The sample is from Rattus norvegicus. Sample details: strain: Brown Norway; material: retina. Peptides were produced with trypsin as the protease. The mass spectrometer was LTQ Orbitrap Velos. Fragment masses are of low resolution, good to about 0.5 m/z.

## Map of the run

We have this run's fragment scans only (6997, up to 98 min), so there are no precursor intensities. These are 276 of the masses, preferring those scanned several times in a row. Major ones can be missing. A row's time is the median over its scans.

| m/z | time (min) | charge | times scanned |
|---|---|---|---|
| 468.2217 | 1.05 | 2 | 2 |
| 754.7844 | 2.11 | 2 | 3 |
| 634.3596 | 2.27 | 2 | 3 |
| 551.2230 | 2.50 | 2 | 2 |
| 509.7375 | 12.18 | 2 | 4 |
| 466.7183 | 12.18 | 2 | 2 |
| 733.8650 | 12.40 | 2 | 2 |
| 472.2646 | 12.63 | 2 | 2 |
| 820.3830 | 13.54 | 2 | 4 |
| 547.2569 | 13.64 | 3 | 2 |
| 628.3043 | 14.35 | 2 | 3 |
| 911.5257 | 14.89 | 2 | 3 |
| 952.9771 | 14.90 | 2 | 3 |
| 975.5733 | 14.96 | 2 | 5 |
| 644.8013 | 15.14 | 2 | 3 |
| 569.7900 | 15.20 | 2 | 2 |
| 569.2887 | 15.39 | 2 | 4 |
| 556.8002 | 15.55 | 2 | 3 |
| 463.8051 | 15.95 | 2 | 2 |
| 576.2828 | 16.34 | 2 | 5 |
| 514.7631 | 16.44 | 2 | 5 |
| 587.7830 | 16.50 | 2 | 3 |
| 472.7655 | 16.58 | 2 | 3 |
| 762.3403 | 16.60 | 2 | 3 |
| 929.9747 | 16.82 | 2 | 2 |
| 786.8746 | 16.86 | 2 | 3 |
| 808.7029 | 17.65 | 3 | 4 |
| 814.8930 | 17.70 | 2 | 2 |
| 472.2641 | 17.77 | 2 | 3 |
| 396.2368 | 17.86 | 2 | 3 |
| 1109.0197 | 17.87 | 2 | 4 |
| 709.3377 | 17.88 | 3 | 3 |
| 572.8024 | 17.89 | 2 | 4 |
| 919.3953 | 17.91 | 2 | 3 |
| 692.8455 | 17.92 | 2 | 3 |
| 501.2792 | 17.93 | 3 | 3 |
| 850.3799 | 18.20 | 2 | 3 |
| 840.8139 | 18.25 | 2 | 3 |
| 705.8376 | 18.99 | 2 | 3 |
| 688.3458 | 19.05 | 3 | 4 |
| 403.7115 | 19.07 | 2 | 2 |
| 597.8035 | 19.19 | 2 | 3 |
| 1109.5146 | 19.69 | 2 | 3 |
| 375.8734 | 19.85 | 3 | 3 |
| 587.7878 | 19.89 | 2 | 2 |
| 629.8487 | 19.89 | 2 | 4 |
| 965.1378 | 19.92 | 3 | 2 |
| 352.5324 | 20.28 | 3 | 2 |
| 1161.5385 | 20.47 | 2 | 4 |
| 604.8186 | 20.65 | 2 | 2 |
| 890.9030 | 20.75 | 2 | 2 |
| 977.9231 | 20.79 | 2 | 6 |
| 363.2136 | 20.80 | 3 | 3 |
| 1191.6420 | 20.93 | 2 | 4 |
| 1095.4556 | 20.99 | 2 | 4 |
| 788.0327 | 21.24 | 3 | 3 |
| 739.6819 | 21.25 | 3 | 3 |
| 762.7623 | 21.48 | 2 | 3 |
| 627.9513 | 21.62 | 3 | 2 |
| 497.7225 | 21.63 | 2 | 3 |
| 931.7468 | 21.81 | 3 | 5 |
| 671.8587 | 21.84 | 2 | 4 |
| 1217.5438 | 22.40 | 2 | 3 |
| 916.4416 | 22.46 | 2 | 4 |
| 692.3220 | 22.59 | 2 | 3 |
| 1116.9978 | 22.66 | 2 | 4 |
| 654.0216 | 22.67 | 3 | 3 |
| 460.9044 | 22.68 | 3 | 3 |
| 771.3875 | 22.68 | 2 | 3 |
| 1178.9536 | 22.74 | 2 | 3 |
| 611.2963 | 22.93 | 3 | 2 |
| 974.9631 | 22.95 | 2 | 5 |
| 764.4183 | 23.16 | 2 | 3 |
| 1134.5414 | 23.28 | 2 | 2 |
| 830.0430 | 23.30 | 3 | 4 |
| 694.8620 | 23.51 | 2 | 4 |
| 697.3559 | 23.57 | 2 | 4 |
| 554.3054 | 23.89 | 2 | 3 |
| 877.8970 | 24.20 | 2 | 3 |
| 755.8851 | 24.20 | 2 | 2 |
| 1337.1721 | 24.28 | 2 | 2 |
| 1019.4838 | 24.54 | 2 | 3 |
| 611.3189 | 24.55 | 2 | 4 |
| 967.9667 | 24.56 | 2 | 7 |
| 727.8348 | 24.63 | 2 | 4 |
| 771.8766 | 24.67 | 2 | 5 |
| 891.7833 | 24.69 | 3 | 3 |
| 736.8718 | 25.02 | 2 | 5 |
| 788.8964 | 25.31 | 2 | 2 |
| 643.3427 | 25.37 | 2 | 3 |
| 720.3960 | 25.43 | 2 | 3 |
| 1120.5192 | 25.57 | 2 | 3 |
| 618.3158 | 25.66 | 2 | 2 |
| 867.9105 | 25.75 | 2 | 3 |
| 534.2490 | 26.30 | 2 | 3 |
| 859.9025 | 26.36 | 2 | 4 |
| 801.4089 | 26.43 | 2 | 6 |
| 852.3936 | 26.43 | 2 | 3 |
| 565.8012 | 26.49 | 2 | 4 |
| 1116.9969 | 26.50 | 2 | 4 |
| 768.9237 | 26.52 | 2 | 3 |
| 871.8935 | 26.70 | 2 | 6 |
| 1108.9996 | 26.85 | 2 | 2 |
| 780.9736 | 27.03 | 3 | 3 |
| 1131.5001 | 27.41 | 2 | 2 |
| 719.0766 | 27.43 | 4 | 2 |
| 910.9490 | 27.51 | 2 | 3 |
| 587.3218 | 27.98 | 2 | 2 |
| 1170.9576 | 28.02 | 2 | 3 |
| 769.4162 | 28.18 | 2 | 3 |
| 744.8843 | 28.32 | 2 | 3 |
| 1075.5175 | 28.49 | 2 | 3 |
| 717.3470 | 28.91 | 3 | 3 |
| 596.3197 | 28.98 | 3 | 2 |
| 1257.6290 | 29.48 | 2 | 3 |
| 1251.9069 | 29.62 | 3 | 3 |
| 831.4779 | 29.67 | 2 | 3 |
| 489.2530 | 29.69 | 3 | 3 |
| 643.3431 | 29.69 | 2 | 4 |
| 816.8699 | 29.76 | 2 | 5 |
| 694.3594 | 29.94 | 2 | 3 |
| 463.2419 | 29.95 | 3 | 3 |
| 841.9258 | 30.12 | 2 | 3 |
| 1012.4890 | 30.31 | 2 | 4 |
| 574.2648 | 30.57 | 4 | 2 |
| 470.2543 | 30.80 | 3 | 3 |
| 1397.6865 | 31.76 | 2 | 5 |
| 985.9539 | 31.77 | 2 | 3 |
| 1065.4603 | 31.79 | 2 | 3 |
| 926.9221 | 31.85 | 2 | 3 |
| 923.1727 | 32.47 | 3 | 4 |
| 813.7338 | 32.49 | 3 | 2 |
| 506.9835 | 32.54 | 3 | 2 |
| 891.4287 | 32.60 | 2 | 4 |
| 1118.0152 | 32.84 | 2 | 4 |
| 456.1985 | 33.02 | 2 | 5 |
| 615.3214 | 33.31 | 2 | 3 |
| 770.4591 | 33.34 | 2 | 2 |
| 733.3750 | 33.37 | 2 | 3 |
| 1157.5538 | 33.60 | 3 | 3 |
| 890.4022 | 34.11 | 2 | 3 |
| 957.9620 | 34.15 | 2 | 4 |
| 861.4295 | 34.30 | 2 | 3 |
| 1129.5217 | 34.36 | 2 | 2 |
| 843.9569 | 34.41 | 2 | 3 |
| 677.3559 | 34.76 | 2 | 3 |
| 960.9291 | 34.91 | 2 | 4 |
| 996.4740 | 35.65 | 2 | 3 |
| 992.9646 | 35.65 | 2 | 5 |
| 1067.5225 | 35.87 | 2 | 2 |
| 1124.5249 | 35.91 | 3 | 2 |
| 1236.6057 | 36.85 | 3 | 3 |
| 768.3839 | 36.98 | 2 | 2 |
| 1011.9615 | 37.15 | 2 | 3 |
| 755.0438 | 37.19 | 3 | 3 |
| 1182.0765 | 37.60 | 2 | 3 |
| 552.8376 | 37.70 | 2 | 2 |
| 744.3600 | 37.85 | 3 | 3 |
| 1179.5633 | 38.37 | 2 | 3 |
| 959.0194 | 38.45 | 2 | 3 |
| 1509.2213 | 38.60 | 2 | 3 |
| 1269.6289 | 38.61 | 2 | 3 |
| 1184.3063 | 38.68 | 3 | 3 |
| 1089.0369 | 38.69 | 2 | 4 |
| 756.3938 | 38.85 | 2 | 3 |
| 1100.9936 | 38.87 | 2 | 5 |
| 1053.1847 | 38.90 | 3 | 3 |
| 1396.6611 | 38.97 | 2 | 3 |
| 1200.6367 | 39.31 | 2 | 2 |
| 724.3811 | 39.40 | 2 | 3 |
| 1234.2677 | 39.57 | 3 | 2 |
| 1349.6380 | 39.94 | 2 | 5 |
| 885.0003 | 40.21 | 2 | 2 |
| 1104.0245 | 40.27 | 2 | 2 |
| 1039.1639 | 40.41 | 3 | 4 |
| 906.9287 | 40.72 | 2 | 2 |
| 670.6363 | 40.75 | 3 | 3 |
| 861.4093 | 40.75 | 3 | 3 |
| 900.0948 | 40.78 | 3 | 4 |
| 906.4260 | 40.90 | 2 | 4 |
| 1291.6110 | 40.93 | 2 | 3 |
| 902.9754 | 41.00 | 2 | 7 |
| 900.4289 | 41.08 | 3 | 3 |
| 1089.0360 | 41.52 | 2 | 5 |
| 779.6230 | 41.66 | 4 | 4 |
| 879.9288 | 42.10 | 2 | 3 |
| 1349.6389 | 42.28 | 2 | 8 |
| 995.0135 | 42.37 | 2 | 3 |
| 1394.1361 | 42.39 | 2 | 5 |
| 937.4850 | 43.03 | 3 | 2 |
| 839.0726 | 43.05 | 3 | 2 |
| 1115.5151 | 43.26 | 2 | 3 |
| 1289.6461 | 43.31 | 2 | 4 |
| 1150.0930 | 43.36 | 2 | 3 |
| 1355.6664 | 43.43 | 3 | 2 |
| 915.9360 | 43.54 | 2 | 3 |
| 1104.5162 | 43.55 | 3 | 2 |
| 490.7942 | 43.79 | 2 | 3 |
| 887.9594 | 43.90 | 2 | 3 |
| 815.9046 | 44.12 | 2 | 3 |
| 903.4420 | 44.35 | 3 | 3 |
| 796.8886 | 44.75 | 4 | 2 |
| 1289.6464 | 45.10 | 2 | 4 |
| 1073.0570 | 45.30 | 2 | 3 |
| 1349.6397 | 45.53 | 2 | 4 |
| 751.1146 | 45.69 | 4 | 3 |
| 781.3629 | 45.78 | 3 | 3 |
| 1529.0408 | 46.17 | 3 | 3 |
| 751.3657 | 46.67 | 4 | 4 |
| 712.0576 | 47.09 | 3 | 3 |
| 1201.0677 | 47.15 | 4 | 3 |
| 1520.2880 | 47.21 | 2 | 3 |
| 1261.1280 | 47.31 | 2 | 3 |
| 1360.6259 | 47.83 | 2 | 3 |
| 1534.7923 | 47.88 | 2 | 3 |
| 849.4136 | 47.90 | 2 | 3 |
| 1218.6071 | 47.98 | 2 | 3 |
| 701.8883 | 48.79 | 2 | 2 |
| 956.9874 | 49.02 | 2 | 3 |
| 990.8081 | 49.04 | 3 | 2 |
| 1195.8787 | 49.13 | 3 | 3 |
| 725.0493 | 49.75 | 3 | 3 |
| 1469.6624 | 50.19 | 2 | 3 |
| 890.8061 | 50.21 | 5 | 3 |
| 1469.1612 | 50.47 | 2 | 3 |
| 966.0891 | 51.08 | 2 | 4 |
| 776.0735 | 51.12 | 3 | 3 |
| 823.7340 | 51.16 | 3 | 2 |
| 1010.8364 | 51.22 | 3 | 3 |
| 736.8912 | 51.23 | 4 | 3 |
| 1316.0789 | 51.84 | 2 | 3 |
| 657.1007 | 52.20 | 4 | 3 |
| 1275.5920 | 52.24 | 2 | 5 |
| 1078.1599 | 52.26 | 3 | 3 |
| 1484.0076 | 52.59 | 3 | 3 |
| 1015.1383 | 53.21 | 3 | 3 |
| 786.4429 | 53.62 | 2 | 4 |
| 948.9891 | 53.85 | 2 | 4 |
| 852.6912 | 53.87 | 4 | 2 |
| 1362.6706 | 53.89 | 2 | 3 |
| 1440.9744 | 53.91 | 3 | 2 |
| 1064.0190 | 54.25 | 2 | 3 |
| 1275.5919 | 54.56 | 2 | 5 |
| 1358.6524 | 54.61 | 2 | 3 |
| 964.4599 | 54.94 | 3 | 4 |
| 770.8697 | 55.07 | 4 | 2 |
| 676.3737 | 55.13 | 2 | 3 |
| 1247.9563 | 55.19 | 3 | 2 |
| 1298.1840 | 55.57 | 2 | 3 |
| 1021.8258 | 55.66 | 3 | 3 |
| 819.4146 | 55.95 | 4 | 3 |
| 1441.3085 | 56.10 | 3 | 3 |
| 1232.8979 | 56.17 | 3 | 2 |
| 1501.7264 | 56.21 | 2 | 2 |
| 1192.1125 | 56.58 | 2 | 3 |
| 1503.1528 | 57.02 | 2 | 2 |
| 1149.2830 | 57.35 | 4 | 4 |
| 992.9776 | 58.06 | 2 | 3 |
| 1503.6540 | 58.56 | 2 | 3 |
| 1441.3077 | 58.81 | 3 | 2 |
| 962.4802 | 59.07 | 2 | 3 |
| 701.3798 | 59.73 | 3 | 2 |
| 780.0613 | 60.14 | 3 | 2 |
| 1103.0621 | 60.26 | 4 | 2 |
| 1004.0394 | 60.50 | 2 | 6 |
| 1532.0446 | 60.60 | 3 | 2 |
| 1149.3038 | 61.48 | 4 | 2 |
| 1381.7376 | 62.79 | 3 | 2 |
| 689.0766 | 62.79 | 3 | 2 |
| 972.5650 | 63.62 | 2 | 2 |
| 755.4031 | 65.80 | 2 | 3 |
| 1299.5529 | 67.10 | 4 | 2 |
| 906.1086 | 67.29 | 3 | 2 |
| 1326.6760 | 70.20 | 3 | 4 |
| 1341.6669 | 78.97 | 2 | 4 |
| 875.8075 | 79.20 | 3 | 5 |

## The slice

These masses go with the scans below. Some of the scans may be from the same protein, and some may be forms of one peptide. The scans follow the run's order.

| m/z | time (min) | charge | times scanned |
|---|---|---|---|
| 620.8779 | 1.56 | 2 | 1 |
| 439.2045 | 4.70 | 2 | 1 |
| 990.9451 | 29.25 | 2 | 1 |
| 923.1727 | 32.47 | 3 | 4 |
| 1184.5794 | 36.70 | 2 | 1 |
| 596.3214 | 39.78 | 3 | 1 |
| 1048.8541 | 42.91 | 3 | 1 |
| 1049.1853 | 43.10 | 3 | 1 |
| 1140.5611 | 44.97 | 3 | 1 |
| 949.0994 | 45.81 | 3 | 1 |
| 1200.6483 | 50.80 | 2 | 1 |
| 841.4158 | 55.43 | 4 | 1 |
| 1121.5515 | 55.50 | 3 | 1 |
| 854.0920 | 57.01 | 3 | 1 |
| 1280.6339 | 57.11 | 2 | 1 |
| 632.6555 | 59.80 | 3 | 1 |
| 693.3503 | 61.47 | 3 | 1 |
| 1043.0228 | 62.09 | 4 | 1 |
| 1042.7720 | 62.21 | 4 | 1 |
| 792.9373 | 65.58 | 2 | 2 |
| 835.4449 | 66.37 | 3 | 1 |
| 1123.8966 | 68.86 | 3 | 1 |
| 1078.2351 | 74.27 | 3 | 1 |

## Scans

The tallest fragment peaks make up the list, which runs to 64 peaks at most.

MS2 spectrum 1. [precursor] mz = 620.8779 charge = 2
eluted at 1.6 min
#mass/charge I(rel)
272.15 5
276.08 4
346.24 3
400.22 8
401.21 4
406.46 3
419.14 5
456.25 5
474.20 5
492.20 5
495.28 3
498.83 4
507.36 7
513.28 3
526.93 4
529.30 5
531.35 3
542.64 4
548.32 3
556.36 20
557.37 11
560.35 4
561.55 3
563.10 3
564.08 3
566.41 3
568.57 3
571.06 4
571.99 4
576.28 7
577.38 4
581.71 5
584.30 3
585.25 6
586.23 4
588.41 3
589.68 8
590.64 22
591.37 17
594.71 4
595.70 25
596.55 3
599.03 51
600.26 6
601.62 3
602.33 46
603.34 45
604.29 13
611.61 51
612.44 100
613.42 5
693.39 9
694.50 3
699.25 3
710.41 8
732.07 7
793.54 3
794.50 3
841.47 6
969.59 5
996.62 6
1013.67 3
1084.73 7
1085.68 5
Best candidate: KVTTTPGRKPR [0.99]
Peak assignments:
* 272.15 = y2
* 400.22 = y3
* 556.36 = y4
* 710.41 = y6
* 1013.67 = y9
* 531.35 = b5
* 841.47 = b8
* 969.59 = b9
* 693.39 = y6-NH3
* 793.54 = y7-H2O
* 996.62 = y9-NH3
* 513.28 = b5-H2O
* 611.61 = prec-H2O^2+
* 694.50 = y6-NH3 isotope

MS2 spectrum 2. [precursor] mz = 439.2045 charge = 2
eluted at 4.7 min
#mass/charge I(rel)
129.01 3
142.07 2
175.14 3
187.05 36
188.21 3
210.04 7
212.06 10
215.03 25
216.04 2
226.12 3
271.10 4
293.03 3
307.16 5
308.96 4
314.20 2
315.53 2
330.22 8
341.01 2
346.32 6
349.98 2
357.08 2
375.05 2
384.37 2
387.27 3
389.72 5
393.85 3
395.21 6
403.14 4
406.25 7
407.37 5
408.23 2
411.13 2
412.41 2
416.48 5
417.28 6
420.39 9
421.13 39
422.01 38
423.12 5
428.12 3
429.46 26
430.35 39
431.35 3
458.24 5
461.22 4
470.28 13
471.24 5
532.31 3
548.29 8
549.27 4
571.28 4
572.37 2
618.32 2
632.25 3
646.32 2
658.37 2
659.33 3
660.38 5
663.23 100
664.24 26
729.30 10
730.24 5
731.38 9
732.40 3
Best candidate: TLDSDNGR [0.99]
Peak assignments:
* 175.14 = y1
* 346.32 = y3
* 461.22 = y4
* 548.29 = y5
* 663.23 = y6
* 330.22 = b3
* 417.28 = b4
* 532.31 = b5
* 187.05 = a2
* 215.03 = b2 or y2-NH3
* 430.35 = prec-H2O^2+
* 549.27 = y5 isotope
* 664.24 = y6 isotope

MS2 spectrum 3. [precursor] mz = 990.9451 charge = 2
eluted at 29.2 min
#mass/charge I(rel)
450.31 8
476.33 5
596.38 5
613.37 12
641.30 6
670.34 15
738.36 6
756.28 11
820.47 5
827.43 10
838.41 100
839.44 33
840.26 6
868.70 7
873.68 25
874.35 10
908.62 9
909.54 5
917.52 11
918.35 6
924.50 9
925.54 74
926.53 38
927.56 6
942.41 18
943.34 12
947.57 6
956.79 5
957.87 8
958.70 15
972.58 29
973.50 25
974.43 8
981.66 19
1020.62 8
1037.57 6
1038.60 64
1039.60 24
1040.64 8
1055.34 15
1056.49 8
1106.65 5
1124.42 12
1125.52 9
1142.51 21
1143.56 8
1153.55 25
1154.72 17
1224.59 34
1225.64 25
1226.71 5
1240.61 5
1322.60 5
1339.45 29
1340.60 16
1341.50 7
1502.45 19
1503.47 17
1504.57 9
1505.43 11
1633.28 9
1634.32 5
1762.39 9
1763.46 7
Best candidate: MSKEEYAKAADSSFSSDK [0.95]
Peak assignments:
* 670.34 = y6
* 1142.51 = y11
* 925.54 = y17^2+
* 476.33 = b4
* 1038.60 = b9
* 1224.59 = b11
* 1020.62 = b9-H2O
* 1039.60 = b9 isotope
* 1143.56 = y11 isotope
* 1225.64 = b11 isotope

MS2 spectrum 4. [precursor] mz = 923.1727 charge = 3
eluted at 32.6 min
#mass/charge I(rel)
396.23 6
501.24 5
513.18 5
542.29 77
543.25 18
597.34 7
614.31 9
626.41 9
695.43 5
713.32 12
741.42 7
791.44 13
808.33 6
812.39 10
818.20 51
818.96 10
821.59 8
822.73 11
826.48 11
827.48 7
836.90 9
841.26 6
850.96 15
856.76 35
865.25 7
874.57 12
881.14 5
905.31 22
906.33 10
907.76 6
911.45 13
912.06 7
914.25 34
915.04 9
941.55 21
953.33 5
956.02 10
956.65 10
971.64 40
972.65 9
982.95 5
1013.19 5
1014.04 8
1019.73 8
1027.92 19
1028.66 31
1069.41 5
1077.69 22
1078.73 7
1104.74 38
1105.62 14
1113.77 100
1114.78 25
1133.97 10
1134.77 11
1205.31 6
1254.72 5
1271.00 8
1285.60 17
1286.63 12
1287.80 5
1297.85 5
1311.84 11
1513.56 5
Best candidate: EAATAVAVLLWAM(+15.99)VARAGGAGAGAAAGVLR [0.65] or NIKGSNNHYSLISLNINGLNSPIKR selected as M+1 [0.15]
Another sequence also explains some of the peaks.
Peak assignments, taking the likeliest candidate:
* 1254.72 = y15
* 971.64 = y21^2+
* 1077.69 = y23^2+
* 856.76 = y28^3+
* 614.31 = b7
* 826.48 = b9
* 695.43 = b8-H2O
* 808.33 = b9-H2O
* 911.45 = a10
* 713.32 = b8 or y17^2+
* 1027.92 = b22^2+ or y22^2+
* 827.48 = b9 isotope

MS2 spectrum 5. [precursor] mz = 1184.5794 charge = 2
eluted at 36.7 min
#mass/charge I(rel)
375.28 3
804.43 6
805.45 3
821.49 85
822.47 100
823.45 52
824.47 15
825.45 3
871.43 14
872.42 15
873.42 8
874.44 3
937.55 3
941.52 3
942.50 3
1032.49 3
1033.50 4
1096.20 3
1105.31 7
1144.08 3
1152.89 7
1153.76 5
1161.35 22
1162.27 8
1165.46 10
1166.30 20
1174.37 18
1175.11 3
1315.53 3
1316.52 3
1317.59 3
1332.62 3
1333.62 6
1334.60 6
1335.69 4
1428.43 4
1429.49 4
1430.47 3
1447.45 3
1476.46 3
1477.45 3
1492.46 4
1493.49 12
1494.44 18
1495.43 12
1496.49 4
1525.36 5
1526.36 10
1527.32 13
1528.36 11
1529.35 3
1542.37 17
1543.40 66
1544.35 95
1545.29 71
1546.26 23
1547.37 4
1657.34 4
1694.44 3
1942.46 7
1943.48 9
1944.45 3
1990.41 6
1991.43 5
Best candidate: no confident match

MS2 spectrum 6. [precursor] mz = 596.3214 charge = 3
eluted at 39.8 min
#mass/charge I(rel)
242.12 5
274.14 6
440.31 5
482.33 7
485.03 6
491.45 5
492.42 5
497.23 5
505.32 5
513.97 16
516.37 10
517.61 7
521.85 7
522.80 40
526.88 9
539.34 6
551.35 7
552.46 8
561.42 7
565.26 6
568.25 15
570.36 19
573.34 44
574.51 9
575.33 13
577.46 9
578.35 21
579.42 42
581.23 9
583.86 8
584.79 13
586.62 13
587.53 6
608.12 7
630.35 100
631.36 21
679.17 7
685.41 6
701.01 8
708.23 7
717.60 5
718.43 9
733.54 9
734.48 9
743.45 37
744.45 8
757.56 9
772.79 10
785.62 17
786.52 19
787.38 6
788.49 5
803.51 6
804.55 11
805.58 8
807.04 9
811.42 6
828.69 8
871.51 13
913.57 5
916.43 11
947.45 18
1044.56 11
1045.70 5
Best candidate: MGTERDLLQLGGELVR [0.99]
Peak assignments:
* 274.14 = y2
* 516.37 = y4
* 573.34 = y5
* 630.35 = y6
* 743.45 = y7
* 871.51 = y8
* 828.69 = y15^2+
* 575.33 = b5
* 803.51 = b7
* 916.43 = b8
* 1044.56 = b9
* 522.80 = b9^2+
* 579.42 = b10^2+
* 701.01 = b13^2+
* 757.56 = b14^2+
* 807.04 = b15^2+
* 513.97 = b9-H2O^2+
* 570.36 = b10-H2O^2+
* 574.51 = y5 isotope
* 631.36 = y6 isotope
* 744.45 = y7 isotope
* 1045.70 = b9 isotope

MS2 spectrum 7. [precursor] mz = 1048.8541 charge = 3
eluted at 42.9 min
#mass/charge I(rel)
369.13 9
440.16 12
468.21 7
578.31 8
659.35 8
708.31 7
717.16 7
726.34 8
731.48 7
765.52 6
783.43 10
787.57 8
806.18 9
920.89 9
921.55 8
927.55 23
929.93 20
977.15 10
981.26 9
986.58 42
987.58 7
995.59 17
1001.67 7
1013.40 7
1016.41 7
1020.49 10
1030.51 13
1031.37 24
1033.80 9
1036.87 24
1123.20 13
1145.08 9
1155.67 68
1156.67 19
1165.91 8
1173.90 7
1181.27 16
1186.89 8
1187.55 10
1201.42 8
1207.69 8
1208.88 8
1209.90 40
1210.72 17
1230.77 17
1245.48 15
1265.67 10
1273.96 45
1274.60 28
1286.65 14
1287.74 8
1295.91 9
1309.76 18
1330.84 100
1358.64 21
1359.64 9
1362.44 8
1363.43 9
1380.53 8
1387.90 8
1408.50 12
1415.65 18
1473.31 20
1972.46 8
Best candidate: QAEGVLSSQEYVLSHTEMPGTLQAADAAIK [0.99]
Peak assignments:
* 659.35 = y7
* 787.57 = y8
* 1001.67 = y10
* 1155.67 = y12
* 578.31 = y12^2+
* 1286.65 = y13
* 1415.65 = y14
* 708.31 = y14^2+
* 927.55 = y18^2+
* 977.15 = y19^2+
* 1187.55 = y22^2+
* 1230.77 = y23^2+
* 1273.96 = y24^2+
* 1330.84 = y25^2+
* 1380.53 = y26^2+
* 1408.50 = y27^2+
* 1473.31 = y28^2+
* 929.93 = b17^2+
* 995.59 = b18^2+
* 369.13 = b4-NH3
* 468.21 = b5-NH3
* 986.58 = b18-H2O^2+
* 920.89 = b17-H2O^2+ or y26^3+
* 1123.20 = y21^2+ or b21^2+
* 1156.67 = y12 isotope
* 1287.74 = y13 isotope

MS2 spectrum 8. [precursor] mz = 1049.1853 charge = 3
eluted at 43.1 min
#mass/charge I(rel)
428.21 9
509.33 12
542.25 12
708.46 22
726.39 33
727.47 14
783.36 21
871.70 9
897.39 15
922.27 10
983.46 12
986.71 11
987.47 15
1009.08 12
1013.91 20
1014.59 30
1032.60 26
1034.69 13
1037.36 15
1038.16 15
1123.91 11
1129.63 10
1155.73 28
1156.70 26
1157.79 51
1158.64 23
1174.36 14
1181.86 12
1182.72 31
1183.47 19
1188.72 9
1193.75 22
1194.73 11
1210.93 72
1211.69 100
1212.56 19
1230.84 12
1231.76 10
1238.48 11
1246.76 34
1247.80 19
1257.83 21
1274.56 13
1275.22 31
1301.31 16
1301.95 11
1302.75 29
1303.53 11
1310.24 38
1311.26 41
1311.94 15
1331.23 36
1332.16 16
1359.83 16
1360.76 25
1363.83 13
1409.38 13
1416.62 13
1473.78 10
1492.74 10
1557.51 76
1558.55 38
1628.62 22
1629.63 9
Best candidate: QAEGVLSSQEYVLSHTEMPGTLQ(+0.98)AADAAIK [0.30] or QAEGVLSSQ(+0.98)EYVLSHTEMPGTLQAADAAIK [0.25]
These differ only in where the modification sits.
Peak assignments, taking the likeliest candidate:
* 1416.62 = y14
* 871.70 = y17^2+
* 1123.91 = y21^2+
* 1331.23 = y25^2+
* 1409.38 = y27^2+
* 1628.62 = b15
* 1363.83 = b26-H2O^2+
* 1274.56 = y24^2+ or b12-NH3
* 1473.78 = y28^2+ or b14-H2O
* 1629.63 = b15 isotope

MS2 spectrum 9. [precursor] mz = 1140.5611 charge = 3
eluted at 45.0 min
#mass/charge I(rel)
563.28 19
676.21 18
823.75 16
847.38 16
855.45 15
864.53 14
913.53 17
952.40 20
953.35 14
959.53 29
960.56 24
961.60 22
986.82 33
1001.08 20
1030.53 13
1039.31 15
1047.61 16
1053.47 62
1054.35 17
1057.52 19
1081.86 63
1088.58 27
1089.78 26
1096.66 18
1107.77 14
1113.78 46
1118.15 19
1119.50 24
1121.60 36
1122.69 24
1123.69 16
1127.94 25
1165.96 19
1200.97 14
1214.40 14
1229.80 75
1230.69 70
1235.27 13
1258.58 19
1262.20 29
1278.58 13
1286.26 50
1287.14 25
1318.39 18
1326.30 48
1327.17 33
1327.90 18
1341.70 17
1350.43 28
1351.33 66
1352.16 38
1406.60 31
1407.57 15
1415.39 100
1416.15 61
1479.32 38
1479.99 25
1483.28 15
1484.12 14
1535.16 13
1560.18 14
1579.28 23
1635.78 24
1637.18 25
Best candidate: MEAEKEELSEEIAALQQERDEGLLLAESEK selected as M+2 [0.99]
Peak assignments:
* 563.28 = y5
* 676.21 = y6
* 959.53 = y9
* 1088.58 = y10
* 1057.52 = y19^2+
* 1121.60 = y20^2+
* 1229.80 = y22^2+
* 1286.26 = y23^2+
* 1415.39 = y25^2+
* 1479.32 = y26^2+
* 986.82 = y26^3+
* 1579.28 = y28^2+
* 1053.47 = y28^3+
* 847.38 = b7
* 1047.61 = b9
* 1165.96 = b20^2+
* 1258.58 = b22^2+
* 1341.70 = y12-H2O or y24-H2O^2+

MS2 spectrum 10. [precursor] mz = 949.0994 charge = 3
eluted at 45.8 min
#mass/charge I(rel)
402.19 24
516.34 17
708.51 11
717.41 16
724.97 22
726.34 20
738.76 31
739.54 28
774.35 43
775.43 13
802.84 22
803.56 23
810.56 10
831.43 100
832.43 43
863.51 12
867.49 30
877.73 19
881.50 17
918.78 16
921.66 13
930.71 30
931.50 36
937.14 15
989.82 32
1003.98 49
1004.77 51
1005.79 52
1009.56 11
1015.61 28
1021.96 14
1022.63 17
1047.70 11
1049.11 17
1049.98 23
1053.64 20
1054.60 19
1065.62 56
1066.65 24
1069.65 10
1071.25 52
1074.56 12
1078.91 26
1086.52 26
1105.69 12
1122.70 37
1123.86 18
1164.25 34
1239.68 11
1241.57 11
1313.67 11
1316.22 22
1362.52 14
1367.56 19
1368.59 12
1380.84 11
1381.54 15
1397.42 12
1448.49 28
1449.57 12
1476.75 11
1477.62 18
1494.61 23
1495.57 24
Best candidate: VDSGC(+57.02)WMLYERPNYQGYQYFLR [0.90]
Peak assignments:
* 726.34 = y5
* 1074.56 = y8
* 724.97 = y11^2+
* 802.84 = y12^2+
* 867.49 = y13^2+
* 1005.79 = y15^2+
* 1071.25 = y16^2+
* 1164.25 = y17^2+
* 1316.22 = y20^2+
* 1241.57 = b10
* 1397.42 = b11
* 1494.61 = b12
* 738.76 = b12-H2O^2+
* 1495.57 = b12 isotope

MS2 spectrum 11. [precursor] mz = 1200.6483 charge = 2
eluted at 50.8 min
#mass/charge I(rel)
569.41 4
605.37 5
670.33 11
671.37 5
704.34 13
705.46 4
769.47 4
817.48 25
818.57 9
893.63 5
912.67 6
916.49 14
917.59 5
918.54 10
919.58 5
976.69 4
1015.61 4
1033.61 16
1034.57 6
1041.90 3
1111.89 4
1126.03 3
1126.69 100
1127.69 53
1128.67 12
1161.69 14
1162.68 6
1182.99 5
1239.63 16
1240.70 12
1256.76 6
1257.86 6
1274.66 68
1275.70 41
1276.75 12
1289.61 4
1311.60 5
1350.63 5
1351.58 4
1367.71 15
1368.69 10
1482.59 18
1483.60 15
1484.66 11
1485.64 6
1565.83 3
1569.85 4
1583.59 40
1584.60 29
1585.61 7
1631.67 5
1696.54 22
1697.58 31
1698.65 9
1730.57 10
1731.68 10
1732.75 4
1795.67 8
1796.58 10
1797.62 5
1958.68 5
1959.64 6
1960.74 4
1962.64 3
Best candidate: VKDVYVITDQIPIFVTMYQK [0.99]
Peak assignments:
* 569.41 = y4
* 670.33 = y5
* 769.47 = y6
* 916.49 = y7
* 1126.69 = y9
* 1239.63 = y10
* 1367.71 = y11
* 1482.59 = y12
* 1583.59 = y13
* 1795.67 = y15
* 605.37 = b5
* 704.34 = b6
* 817.48 = b7
* 918.54 = b8
* 1033.61 = b9
* 1161.69 = b10
* 1274.66 = b11
* 1631.67 = b14
* 1350.63 = y11-NH3
* 1565.83 = y13-H2O
* 1015.61 = b9-H2O
* 1256.76 = b11-H2O
* 671.37 = y5 isotope
* 705.46 = b6 isotope
* 818.57 = b7 isotope
* 917.59 = y7 isotope
* 919.58 = b8 isotope
* 1034.57 = b9 isotope
* 1127.69 = y9 isotope
* 1162.68 = b10 isotope
* 1240.70 = y10 isotope
* 1275.70 = b11 isotope
* 1351.58 = y11-NH3 isotope
* 1368.69 = y11 isotope
* 1483.60 = y12 isotope
* 1584.60 = y13 isotope
* 1796.58 = y15 isotope

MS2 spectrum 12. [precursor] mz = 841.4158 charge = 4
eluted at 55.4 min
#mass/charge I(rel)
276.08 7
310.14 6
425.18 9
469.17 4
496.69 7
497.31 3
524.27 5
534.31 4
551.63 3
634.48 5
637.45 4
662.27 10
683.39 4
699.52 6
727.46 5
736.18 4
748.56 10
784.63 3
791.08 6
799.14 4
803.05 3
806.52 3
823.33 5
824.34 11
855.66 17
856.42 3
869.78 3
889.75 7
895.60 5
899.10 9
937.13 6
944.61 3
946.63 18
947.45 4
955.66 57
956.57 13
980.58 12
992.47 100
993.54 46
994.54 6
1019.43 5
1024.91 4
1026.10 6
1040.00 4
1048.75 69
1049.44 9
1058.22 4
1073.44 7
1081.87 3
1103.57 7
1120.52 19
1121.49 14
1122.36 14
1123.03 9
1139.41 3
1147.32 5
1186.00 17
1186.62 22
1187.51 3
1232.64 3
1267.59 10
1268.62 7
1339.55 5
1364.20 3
Best candidate: NIIHGSDSVESAEKEISLWFQPEELVDYK [0.99]
Peak assignments:
* 310.14 = y2
* 425.18 = y3
* 524.27 = y4
* 992.47 = y8
* 496.69 = y8^2+
* 1120.52 = y9
* 1267.59 = y10
* 634.48 = y10^2+
* 727.46 = y11^2+
* 824.34 = b8
* 1139.41 = b11
* 1339.55 = b13
* 855.66 = b16^2+
* 899.10 = b17^2+
* 955.66 = b18^2+
* 1048.75 = b19^2+
* 1122.36 = b20^2+
* 748.56 = b20^3+
* 1186.00 = b21^2+
* 946.63 = b18-H2O^2+
* 993.54 = y8 isotope
* 1268.62 = y10 isotope

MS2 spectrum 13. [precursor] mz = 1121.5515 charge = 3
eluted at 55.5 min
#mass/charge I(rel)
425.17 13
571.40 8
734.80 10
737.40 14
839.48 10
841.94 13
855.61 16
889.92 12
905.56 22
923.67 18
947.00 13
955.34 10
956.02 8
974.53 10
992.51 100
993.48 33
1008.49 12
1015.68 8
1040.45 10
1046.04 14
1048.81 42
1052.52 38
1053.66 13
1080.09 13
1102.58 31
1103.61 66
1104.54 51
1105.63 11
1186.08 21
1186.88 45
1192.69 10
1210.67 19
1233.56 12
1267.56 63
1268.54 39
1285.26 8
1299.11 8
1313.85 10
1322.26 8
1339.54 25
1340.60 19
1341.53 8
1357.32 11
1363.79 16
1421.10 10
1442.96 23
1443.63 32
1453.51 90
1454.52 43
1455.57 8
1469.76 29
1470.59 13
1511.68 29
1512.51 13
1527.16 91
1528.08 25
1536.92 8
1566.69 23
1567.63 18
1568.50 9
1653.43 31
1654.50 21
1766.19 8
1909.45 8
Same neutral mass as scan 12, in a different charge state and at about the same time. Recurring here: scan 12's b13, b16^2+, b18^2+, b19^2+, b21^2+, y3, y8 and y10.
Best candidate: NIIHGSDSVESAEKEISLWFQPEELVDYK [0.99]
Peak assignments:
* 425.17 = y3
* 992.51 = y8
* 1267.56 = y10
* 1453.51 = y11
* 1566.69 = y12
* 1653.43 = y13
* 1313.85 = y22^2+
* 1443.63 = y25^2+
* 1511.68 = y26^2+
* 1046.04 = y27^3+
* 737.40 = b7
* 1052.52 = b10
* 1210.67 = b12
* 1339.54 = b13
* 734.80 = b14^2+
* 855.61 = b16^2+
* 955.34 = b18^2+
* 1048.81 = b19^2+
* 1186.08 = b21^2+
* 1299.11 = b23^2+
* 1363.79 = b24^2+
* 1469.76 = b26^2+
* 1527.16 = b27^2+
* 889.92 = b17-H2O^2+
* 1103.61 = y18-H2O^2+ or y9-NH3
* 993.48 = y8 isotope
* 1053.66 = b10 isotope
* 1268.54 = y10 isotope
* 1340.60 = b13 isotope
* 1454.52 = y11 isotope
* 1567.63 = y12 isotope
* 1654.50 = y13 isotope

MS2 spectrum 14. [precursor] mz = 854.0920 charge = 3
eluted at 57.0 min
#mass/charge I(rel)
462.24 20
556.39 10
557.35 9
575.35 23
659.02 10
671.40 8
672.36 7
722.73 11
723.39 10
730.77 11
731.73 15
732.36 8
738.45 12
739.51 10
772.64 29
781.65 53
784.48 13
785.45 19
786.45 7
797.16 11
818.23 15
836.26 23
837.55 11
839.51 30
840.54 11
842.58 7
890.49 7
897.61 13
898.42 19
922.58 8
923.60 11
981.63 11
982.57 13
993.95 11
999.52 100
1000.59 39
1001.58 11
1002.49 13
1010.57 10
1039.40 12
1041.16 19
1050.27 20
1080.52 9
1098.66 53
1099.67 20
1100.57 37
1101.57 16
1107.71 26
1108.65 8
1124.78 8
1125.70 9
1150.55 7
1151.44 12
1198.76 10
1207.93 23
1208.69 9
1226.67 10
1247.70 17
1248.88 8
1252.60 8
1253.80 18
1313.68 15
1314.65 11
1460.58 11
Best candidate: KVNAEGSVDTVFSQVC(+57.02)TYLDSLK [0.99]
Peak assignments:
* 462.24 = y4
* 575.35 = y5
* 738.45 = y6
* 839.51 = y7
* 999.52 = y8
* 1098.66 = y9
* 1226.67 = y10
* 1313.68 = y11
* 730.77 = y12^2+
* 981.63 = y17^2+
* 785.45 = b8
* 1100.57 = b11
* 1247.70 = b12
* 732.36 = b14^2+
* 781.65 = b15^2+
* 1050.27 = b19^2+
* 1107.71 = b20^2+
* 659.02 = b13-H2O^2+
* 1041.16 = b19-H2O^2+
* 1198.76 = b22-H2O^2+
* 786.45 = b8 isotope
* 840.54 = y7 isotope
* 1000.59 = y8 isotope
* 1099.67 = y9 isotope
* 1101.57 = b11 isotope
* 1248.88 = b12 isotope
* 1314.65 = y11 isotope

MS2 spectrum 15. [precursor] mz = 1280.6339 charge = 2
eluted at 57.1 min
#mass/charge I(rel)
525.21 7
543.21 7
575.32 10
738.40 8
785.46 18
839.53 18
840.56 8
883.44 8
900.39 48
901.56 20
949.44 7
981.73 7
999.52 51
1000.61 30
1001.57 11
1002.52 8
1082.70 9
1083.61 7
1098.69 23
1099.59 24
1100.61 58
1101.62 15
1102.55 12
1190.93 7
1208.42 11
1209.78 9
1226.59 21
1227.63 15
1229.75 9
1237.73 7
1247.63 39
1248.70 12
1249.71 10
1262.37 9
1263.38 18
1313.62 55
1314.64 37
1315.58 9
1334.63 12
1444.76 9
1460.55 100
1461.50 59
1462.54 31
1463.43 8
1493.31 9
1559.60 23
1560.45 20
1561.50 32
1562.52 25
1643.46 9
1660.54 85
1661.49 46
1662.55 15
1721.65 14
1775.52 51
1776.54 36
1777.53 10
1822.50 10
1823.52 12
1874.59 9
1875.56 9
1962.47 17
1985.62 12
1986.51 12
The same neutral mass as scan 14, at another charge and at about the same time. The peaks in common include that scan's y5, y6, y7, y8, y9, y10, y11 and y17^2+.
Best candidate: KVNAEGSVDTVFSQVC(+57.02)TYLDSLK [0.99]
Peak assignments:
* 575.32 = y5
* 738.40 = y6
* 839.53 = y7
* 999.52 = y8
* 1098.69 = y9
* 1226.59 = y10
* 1313.62 = y11
* 1460.55 = y12
* 1559.60 = y13
* 1660.54 = y14
* 1775.52 = y15
* 981.73 = y17^2+
* 785.46 = b8
* 900.39 = b9
* 1100.61 = b11
* 1247.63 = b12
* 1334.63 = b13
* 1721.65 = b16
* 525.21 = b5-NH3
* 883.44 = b9-NH3
* 1444.76 = b14-H2O
* 840.56 = y7 isotope
* 901.56 = b9 isotope
* 1000.61 = y8 isotope
* 1101.62 = b11 isotope
* 1227.63 = y10 isotope
* 1248.70 = b12 isotope
* 1314.64 = y11 isotope
* 1461.50 = y12 isotope
* 1560.45 = y13 isotope
* 1661.49 = y14 isotope
* 1776.54 = y15 isotope

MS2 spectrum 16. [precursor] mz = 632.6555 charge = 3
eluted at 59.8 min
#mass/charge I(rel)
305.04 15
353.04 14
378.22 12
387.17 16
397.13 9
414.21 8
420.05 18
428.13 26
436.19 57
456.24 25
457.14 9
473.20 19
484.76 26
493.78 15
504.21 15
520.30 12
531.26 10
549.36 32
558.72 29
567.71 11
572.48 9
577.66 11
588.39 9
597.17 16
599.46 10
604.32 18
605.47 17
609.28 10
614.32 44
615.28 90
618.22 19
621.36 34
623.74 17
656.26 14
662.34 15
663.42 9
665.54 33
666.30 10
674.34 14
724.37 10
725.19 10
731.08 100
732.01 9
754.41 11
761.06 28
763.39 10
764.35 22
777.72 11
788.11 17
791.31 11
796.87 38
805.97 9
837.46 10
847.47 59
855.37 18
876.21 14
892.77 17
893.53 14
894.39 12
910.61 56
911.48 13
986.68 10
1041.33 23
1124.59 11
Best candidate: HGFNVAQTMFTLLMTGK [0.99]
Peak assignments:
* 436.19 = y4
* 549.36 = y5
* 662.34 = y6
* 763.39 = y7
* 910.61 = y8
* 456.24 = b4
* 754.41 = b7
* 855.37 = b8
* 493.78 = b9^2+
* 674.34 = b12^2+
* 731.08 = b13^2+
* 796.87 = b14^2+
* 531.26 = y5-H2O
* 484.76 = b9-H2O^2+
* 665.54 = b12-H2O^2+
* 428.13 = b8^2+ or a4
* 457.14 = b4 isotope
* 911.48 = y8 isotope

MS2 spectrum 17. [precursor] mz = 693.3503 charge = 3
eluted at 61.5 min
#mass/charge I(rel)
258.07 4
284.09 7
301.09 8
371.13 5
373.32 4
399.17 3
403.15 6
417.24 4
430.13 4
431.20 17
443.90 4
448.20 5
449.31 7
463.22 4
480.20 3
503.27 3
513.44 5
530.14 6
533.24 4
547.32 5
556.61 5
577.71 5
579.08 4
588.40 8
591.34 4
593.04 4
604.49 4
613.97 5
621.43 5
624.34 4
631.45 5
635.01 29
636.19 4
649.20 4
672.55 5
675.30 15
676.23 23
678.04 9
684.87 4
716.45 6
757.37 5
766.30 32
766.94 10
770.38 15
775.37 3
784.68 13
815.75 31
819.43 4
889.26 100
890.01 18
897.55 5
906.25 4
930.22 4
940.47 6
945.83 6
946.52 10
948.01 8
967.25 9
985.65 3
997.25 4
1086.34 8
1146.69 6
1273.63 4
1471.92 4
Best candidate: WNFVYVFHTLGQYFQK selected as M+1 [0.90]
Peak assignments:
* 770.38 = y6
* 635.01 = y10^2+
* 766.30 = y12^2+
* 815.75 = y13^2+
* 889.26 = y14^2+
* 301.09 = b2
* 448.20 = b3
* 675.30 = y11-H2O^2+
* 284.09 = b2-NH3
* 430.13 = b3-H2O
* 431.20 = b3-NH3
* 530.14 = b4-NH3

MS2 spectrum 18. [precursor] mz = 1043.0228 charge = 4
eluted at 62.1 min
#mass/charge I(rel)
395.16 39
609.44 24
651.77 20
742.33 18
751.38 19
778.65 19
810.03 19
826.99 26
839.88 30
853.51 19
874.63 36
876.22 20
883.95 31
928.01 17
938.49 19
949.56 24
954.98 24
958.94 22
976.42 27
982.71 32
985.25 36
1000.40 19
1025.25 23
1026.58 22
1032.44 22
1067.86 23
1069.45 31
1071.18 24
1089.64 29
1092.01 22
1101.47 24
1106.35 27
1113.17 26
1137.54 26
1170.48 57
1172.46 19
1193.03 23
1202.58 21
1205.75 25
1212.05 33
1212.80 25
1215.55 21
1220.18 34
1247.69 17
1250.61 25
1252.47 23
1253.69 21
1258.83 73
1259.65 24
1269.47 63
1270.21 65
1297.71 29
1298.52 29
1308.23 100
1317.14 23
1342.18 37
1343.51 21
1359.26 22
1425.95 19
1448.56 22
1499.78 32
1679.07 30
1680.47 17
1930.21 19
Best candidate: NILSTPIMNGKDVVAVIMAVNKLDGPC(+57.02)FTSEDEDVFTK selected as M+1 [0.50] or NILSTPIMN(+0.98)GKDVVAVIMAVNKLDGPC(+57.02)FTSEDEDVFTK [0.35] or N(+0.98)ILSTPIMNGKDVVAVIMAVNKLDGPC(+57.02)FTSEDEDVFTK [0.05]
The 1 Da shift has two readings: isotope or deamidation.
Peak assignments, taking the likeliest candidate:
* 395.16 = y3
* 609.44 = y5
* 982.71 = y8
* 1069.45 = y9
* 1170.48 = y10
* 1101.47 = y19^2+
* 1308.23 = y23^2+
* 1343.51 = y24^2+
* 1247.69 = y34^3+
* 742.33 = b14^2+
* 826.99 = b16^2+
* 883.95 = b17^2+
* 1212.05 = b23^2+
* 1269.47 = b24^2+
* 1297.71 = b25^2+
* 1499.78 = b28^2+
* 1092.01 = y19-H2O^2+
* 1193.03 = y21-H2O^2+
* 1025.25 = b20-H2O^2+
* 853.51 = y7 or b8-NH3
* 1258.83 = y22^2+ or b35^3+

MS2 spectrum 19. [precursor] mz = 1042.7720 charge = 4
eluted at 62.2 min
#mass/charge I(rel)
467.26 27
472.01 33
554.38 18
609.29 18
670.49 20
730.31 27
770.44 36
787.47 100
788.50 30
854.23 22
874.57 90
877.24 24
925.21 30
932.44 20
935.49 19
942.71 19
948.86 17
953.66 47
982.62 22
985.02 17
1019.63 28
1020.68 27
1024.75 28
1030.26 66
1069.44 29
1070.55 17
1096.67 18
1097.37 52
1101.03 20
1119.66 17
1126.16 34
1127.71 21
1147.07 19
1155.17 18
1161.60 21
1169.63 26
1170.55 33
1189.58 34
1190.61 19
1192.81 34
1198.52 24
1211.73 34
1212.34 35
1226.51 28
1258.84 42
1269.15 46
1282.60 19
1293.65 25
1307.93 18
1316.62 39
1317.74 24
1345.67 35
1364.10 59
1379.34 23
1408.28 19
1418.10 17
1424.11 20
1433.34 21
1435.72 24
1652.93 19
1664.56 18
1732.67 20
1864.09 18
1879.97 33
Best candidate: NILSTPIMNGKDVVAVIMAVNKLDGPC(+57.02)FTSEDEDVFTK [0.90]
Peak assignments:
* 609.29 = y5
* 982.62 = y8
* 1069.44 = y9
* 1170.55 = y10
* 1101.03 = y19^2+
* 1169.63 = b11
* 1652.93 = b16
* 985.02 = b19^2+
* 1155.17 = b22^2+
* 770.44 = b22^3+
* 1211.73 = b23^2+
* 1269.15 = b24^2+
* 1127.71 = y20-H2O^2+
* 1879.97 = b18-NH3
* 1258.84 = y22^2+ or b35^3+
* 1307.93 = b36^3+ or y23^2+
* 1070.55 = y9 isotope

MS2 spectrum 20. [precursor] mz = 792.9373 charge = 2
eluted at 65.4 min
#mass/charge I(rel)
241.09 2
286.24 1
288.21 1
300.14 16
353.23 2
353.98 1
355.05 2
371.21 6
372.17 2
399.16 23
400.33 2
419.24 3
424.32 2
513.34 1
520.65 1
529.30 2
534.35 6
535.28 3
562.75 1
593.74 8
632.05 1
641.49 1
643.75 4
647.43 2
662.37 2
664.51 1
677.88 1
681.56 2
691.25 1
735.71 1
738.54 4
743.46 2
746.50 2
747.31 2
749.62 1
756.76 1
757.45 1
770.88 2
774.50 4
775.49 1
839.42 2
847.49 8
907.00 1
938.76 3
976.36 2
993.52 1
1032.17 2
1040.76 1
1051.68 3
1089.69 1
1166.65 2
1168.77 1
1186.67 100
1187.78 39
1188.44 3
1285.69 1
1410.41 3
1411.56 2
Best candidate: GELVPLETVLDMLR [0.99]
Peak assignments:
* 419.24 = y3
* 534.35 = y4
* 746.50 = y6
* 847.49 = y7
* 976.36 = y8
* 1186.67 = y10
* 593.74 = y10^2+
* 643.75 = y11^2+
* 300.14 = b3
* 399.16 = b4
* 738.54 = b7
* 839.42 = b8
* 938.76 = b9
* 1051.68 = b10
* 371.21 = a4
* 400.33 = b4 isotope
* 1187.78 = y10 isotope

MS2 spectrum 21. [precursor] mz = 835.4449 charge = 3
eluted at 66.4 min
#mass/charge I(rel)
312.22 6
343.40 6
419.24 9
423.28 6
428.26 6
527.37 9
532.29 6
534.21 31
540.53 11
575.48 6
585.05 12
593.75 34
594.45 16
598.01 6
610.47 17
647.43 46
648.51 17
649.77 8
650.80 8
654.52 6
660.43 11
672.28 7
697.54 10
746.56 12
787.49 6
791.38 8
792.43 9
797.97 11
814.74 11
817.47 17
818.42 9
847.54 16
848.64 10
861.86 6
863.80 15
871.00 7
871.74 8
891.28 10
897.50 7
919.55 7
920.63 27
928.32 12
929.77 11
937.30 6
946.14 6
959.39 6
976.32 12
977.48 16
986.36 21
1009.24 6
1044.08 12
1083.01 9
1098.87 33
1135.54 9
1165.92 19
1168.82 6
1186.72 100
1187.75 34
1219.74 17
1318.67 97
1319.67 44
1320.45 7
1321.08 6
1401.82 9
Against scan 20, this peptide measures about 919.45 Da heavier. The peaks in common include that scan's y4, y6, y7, y10 and y10^2+. Shifted by that mass: that scan's b3 to 1219.74 (b11 here), b4 to 1318.67 (b12 here).
Best candidate: MLSSIMEKGELVPLETVLDMLR [0.99]
Peak assignments:
* 534.21 = y4
* 647.43 = y5
* 746.56 = y6
* 847.54 = y7
* 1186.72 = y10
* 593.75 = y10^2+
* 532.29 = b5
* 792.43 = b7
* 977.48 = b9
* 1219.74 = b11
* 610.47 = b11^2+
* 1318.67 = b12
* 929.77 = b17^2+
* 986.36 = b18^2+
* 1165.92 = b21^2+
* 1168.82 = y10-H2O
* 871.00 = b16-H2O^2+
* 419.24 = y3 or b4
* 920.63 = b8 or b17-H2O^2+
* 648.51 = y5 isotope
* 848.64 = y7 isotope
* 1187.75 = y10 isotope
* 1319.67 = b12 isotope

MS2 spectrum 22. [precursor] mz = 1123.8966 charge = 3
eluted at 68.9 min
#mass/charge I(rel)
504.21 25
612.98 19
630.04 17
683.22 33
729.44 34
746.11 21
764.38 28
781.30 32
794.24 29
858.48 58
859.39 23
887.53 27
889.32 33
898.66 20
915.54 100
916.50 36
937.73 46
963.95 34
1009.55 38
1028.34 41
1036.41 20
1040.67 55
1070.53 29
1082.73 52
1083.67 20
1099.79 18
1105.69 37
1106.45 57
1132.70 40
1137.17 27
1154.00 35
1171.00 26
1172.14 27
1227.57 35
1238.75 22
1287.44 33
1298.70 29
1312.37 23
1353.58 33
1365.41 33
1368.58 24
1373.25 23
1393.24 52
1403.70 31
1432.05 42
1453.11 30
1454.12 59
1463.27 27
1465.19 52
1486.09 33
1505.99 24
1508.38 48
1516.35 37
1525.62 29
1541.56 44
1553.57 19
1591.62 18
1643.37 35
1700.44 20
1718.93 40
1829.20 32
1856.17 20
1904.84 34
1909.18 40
Best candidate: GLGLGRVSSSPAREAPAGGSGDGLSSPSPLEYSPR selected as M+1 [0.45]
Peak assignments:
* 764.38 = y6
* 1132.70 = y10
* 1486.09 = y30^2+
* 1082.73 = b12
* 1238.75 = b13
* 504.21 = y4-H2O
* 1171.00 = y24-H2O^2+ or y24-NH3^2+
* 1505.99 = b32^2+ or y31-H2O^2+
* 1083.67 = b12 isotope

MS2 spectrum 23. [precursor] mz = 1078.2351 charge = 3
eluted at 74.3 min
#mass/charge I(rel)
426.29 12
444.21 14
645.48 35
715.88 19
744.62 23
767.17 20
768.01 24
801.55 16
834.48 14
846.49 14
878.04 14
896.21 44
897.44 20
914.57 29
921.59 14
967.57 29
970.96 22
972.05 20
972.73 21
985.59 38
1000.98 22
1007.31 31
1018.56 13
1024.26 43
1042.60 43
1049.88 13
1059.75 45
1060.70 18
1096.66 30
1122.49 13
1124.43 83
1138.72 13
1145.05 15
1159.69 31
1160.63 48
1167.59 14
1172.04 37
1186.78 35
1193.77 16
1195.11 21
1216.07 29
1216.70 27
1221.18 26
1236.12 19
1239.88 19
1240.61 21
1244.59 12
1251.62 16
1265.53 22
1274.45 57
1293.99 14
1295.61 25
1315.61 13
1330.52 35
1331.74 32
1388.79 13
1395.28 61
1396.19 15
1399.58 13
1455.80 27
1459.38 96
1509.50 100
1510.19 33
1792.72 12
Best candidate: TLTGAELDLAEAQQQIQHLEAQVVEVLER selected as M+1 [0.99]
Peak assignments:
* 645.48 = y5
* 744.62 = y6
* 1042.60 = y9
* 896.21 = y15^2+
* 1024.26 = y17^2+
* 1059.75 = y18^2+
* 1124.43 = y19^2+
* 1159.69 = y20^2+
* 1216.07 = y21^2+
* 1330.52 = y23^2+
* 1509.50 = y27^2+
* 444.21 = b5
* 801.55 = b8
* 914.57 = b9
* 985.59 = b10
* 1195.11 = b22^2+
* 1244.59 = b23^2+
* 426.29 = b5-H2O
* 967.57 = b10-H2O
* 1096.66 = b11-H2O
* 1167.59 = b12-H2O
* 1295.61 = b13-H2O
* 1399.58 = b26-H2O^2+
* 1455.80 = b27-H2O^2+

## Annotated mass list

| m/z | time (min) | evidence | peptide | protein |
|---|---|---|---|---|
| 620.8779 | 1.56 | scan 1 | KVTTTPGRKPR | Hmga1 |
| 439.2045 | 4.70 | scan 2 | TLDSDNGR | Crocc |
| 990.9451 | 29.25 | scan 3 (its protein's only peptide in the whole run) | MSKEEYAKAADSSFSSDK | Ipp (rests on one peptide) |
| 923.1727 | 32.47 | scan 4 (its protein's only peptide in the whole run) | EAATAVAVLLWAM(+15.99)VARAGGAGAGAAAGVLR (uncertain) | Ryr1, if the peptide is right (rests on one peptide) |
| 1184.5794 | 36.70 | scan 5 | unknown | - |
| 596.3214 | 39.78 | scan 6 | MGTERDLLQLGGELVR | Crocc |
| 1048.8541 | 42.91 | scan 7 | QAEGVLSSQEYVLSHTEMPGTLQAADAAIK | a variant or close relative of Sptbn2 |
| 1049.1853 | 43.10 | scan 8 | QAEGVLSSQEYVLSHTEMPGTLQ(+0.98)AADAAIK (only a guess) | a variant or close relative of Sptbn2, if the peptide is right |
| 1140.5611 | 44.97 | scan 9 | MEAEKEELSEEIAALQQERDEGLLLAESEK selected as M+2 | Crocc |
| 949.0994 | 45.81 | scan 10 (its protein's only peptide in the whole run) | VDSGC(+57.02)WMLYERPNYQGYQYFLR | Cryga (rests on one peptide) |
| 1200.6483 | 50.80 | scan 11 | VKDVYVITDQIPIFVTMYQK | Gpnmb |
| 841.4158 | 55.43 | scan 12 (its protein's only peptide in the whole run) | NIIHGSDSVESAEKEISLWFQPEELVDYK | Nme1 (rests on one peptide) |
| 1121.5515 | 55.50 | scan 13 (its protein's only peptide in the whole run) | NIIHGSDSVESAEKEISLWFQPEELVDYK | Nme1 (rests on one peptide) |
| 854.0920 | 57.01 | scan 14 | KVNAEGSVDTVFSQVC(+57.02)TYLDSLK | Ak1 |
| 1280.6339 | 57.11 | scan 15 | KVNAEGSVDTVFSQVC(+57.02)TYLDSLK | Ak1 |
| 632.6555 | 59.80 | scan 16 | HGFNVAQTMFTLLMTGK | Pde6b |
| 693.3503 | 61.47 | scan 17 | WNFVYVFHTLGQYFQK selected as M+1 | Gpnmb |
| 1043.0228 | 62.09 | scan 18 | NILSTPIMNGKDVVAVIMAVNKLDGPC(+57.02)FTSEDEDVFTK selected as M+1 (uncertain) | Pde6b |
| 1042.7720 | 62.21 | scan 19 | NILSTPIMNGKDVVAVIMAVNKLDGPC(+57.02)FTSEDEDVFTK | Pde6b |
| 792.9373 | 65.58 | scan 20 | GELVPLETVLDMLR | Ak1 |
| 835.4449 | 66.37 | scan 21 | MLSSIMEKGELVPLETVLDMLR | Ak1 |
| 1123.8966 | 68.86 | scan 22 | GLGLGRVSSSPAREAPAGGSGDGLSSPSPLEYSPR selected as M+1 (only a guess) | Crocc, if the peptide is right |
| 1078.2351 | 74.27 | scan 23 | TLTGAELDLAEAQQQIQHLEAQVVEVLER selected as M+1 | Crocc |

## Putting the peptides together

- Scans 2, 6, 9 and 23: 4 peptides of Ciliary rootlet coiled-coil, rootletin (Crocc, A0A8I5ZM97). These scans cover residues 317-332, 1033-1062, 1293-1300 and 1903-1931 of its 1986 residues. Scan 22 may belong here too.
- Scans 11 and 17: 2 peptides of Transmembrane glycoprotein NMB (Gpnmb, Q6P7C7). These scans cover residues 171-186 and 226-245 of its 572 residues.
- Scans 14, 15, 20 and 21: 3 peptides of Adenylate kinase isoenzyme 1 (Ak1, P39069). These scans cover residues 56-77 and 172-194 of its 194 residues.
- Scans 16, 18 and 19: 2 peptides of Phosphodiesterase (Pde6b, A6KPF9). These scans cover residues 174-211 and 561-577 of its 856 residues.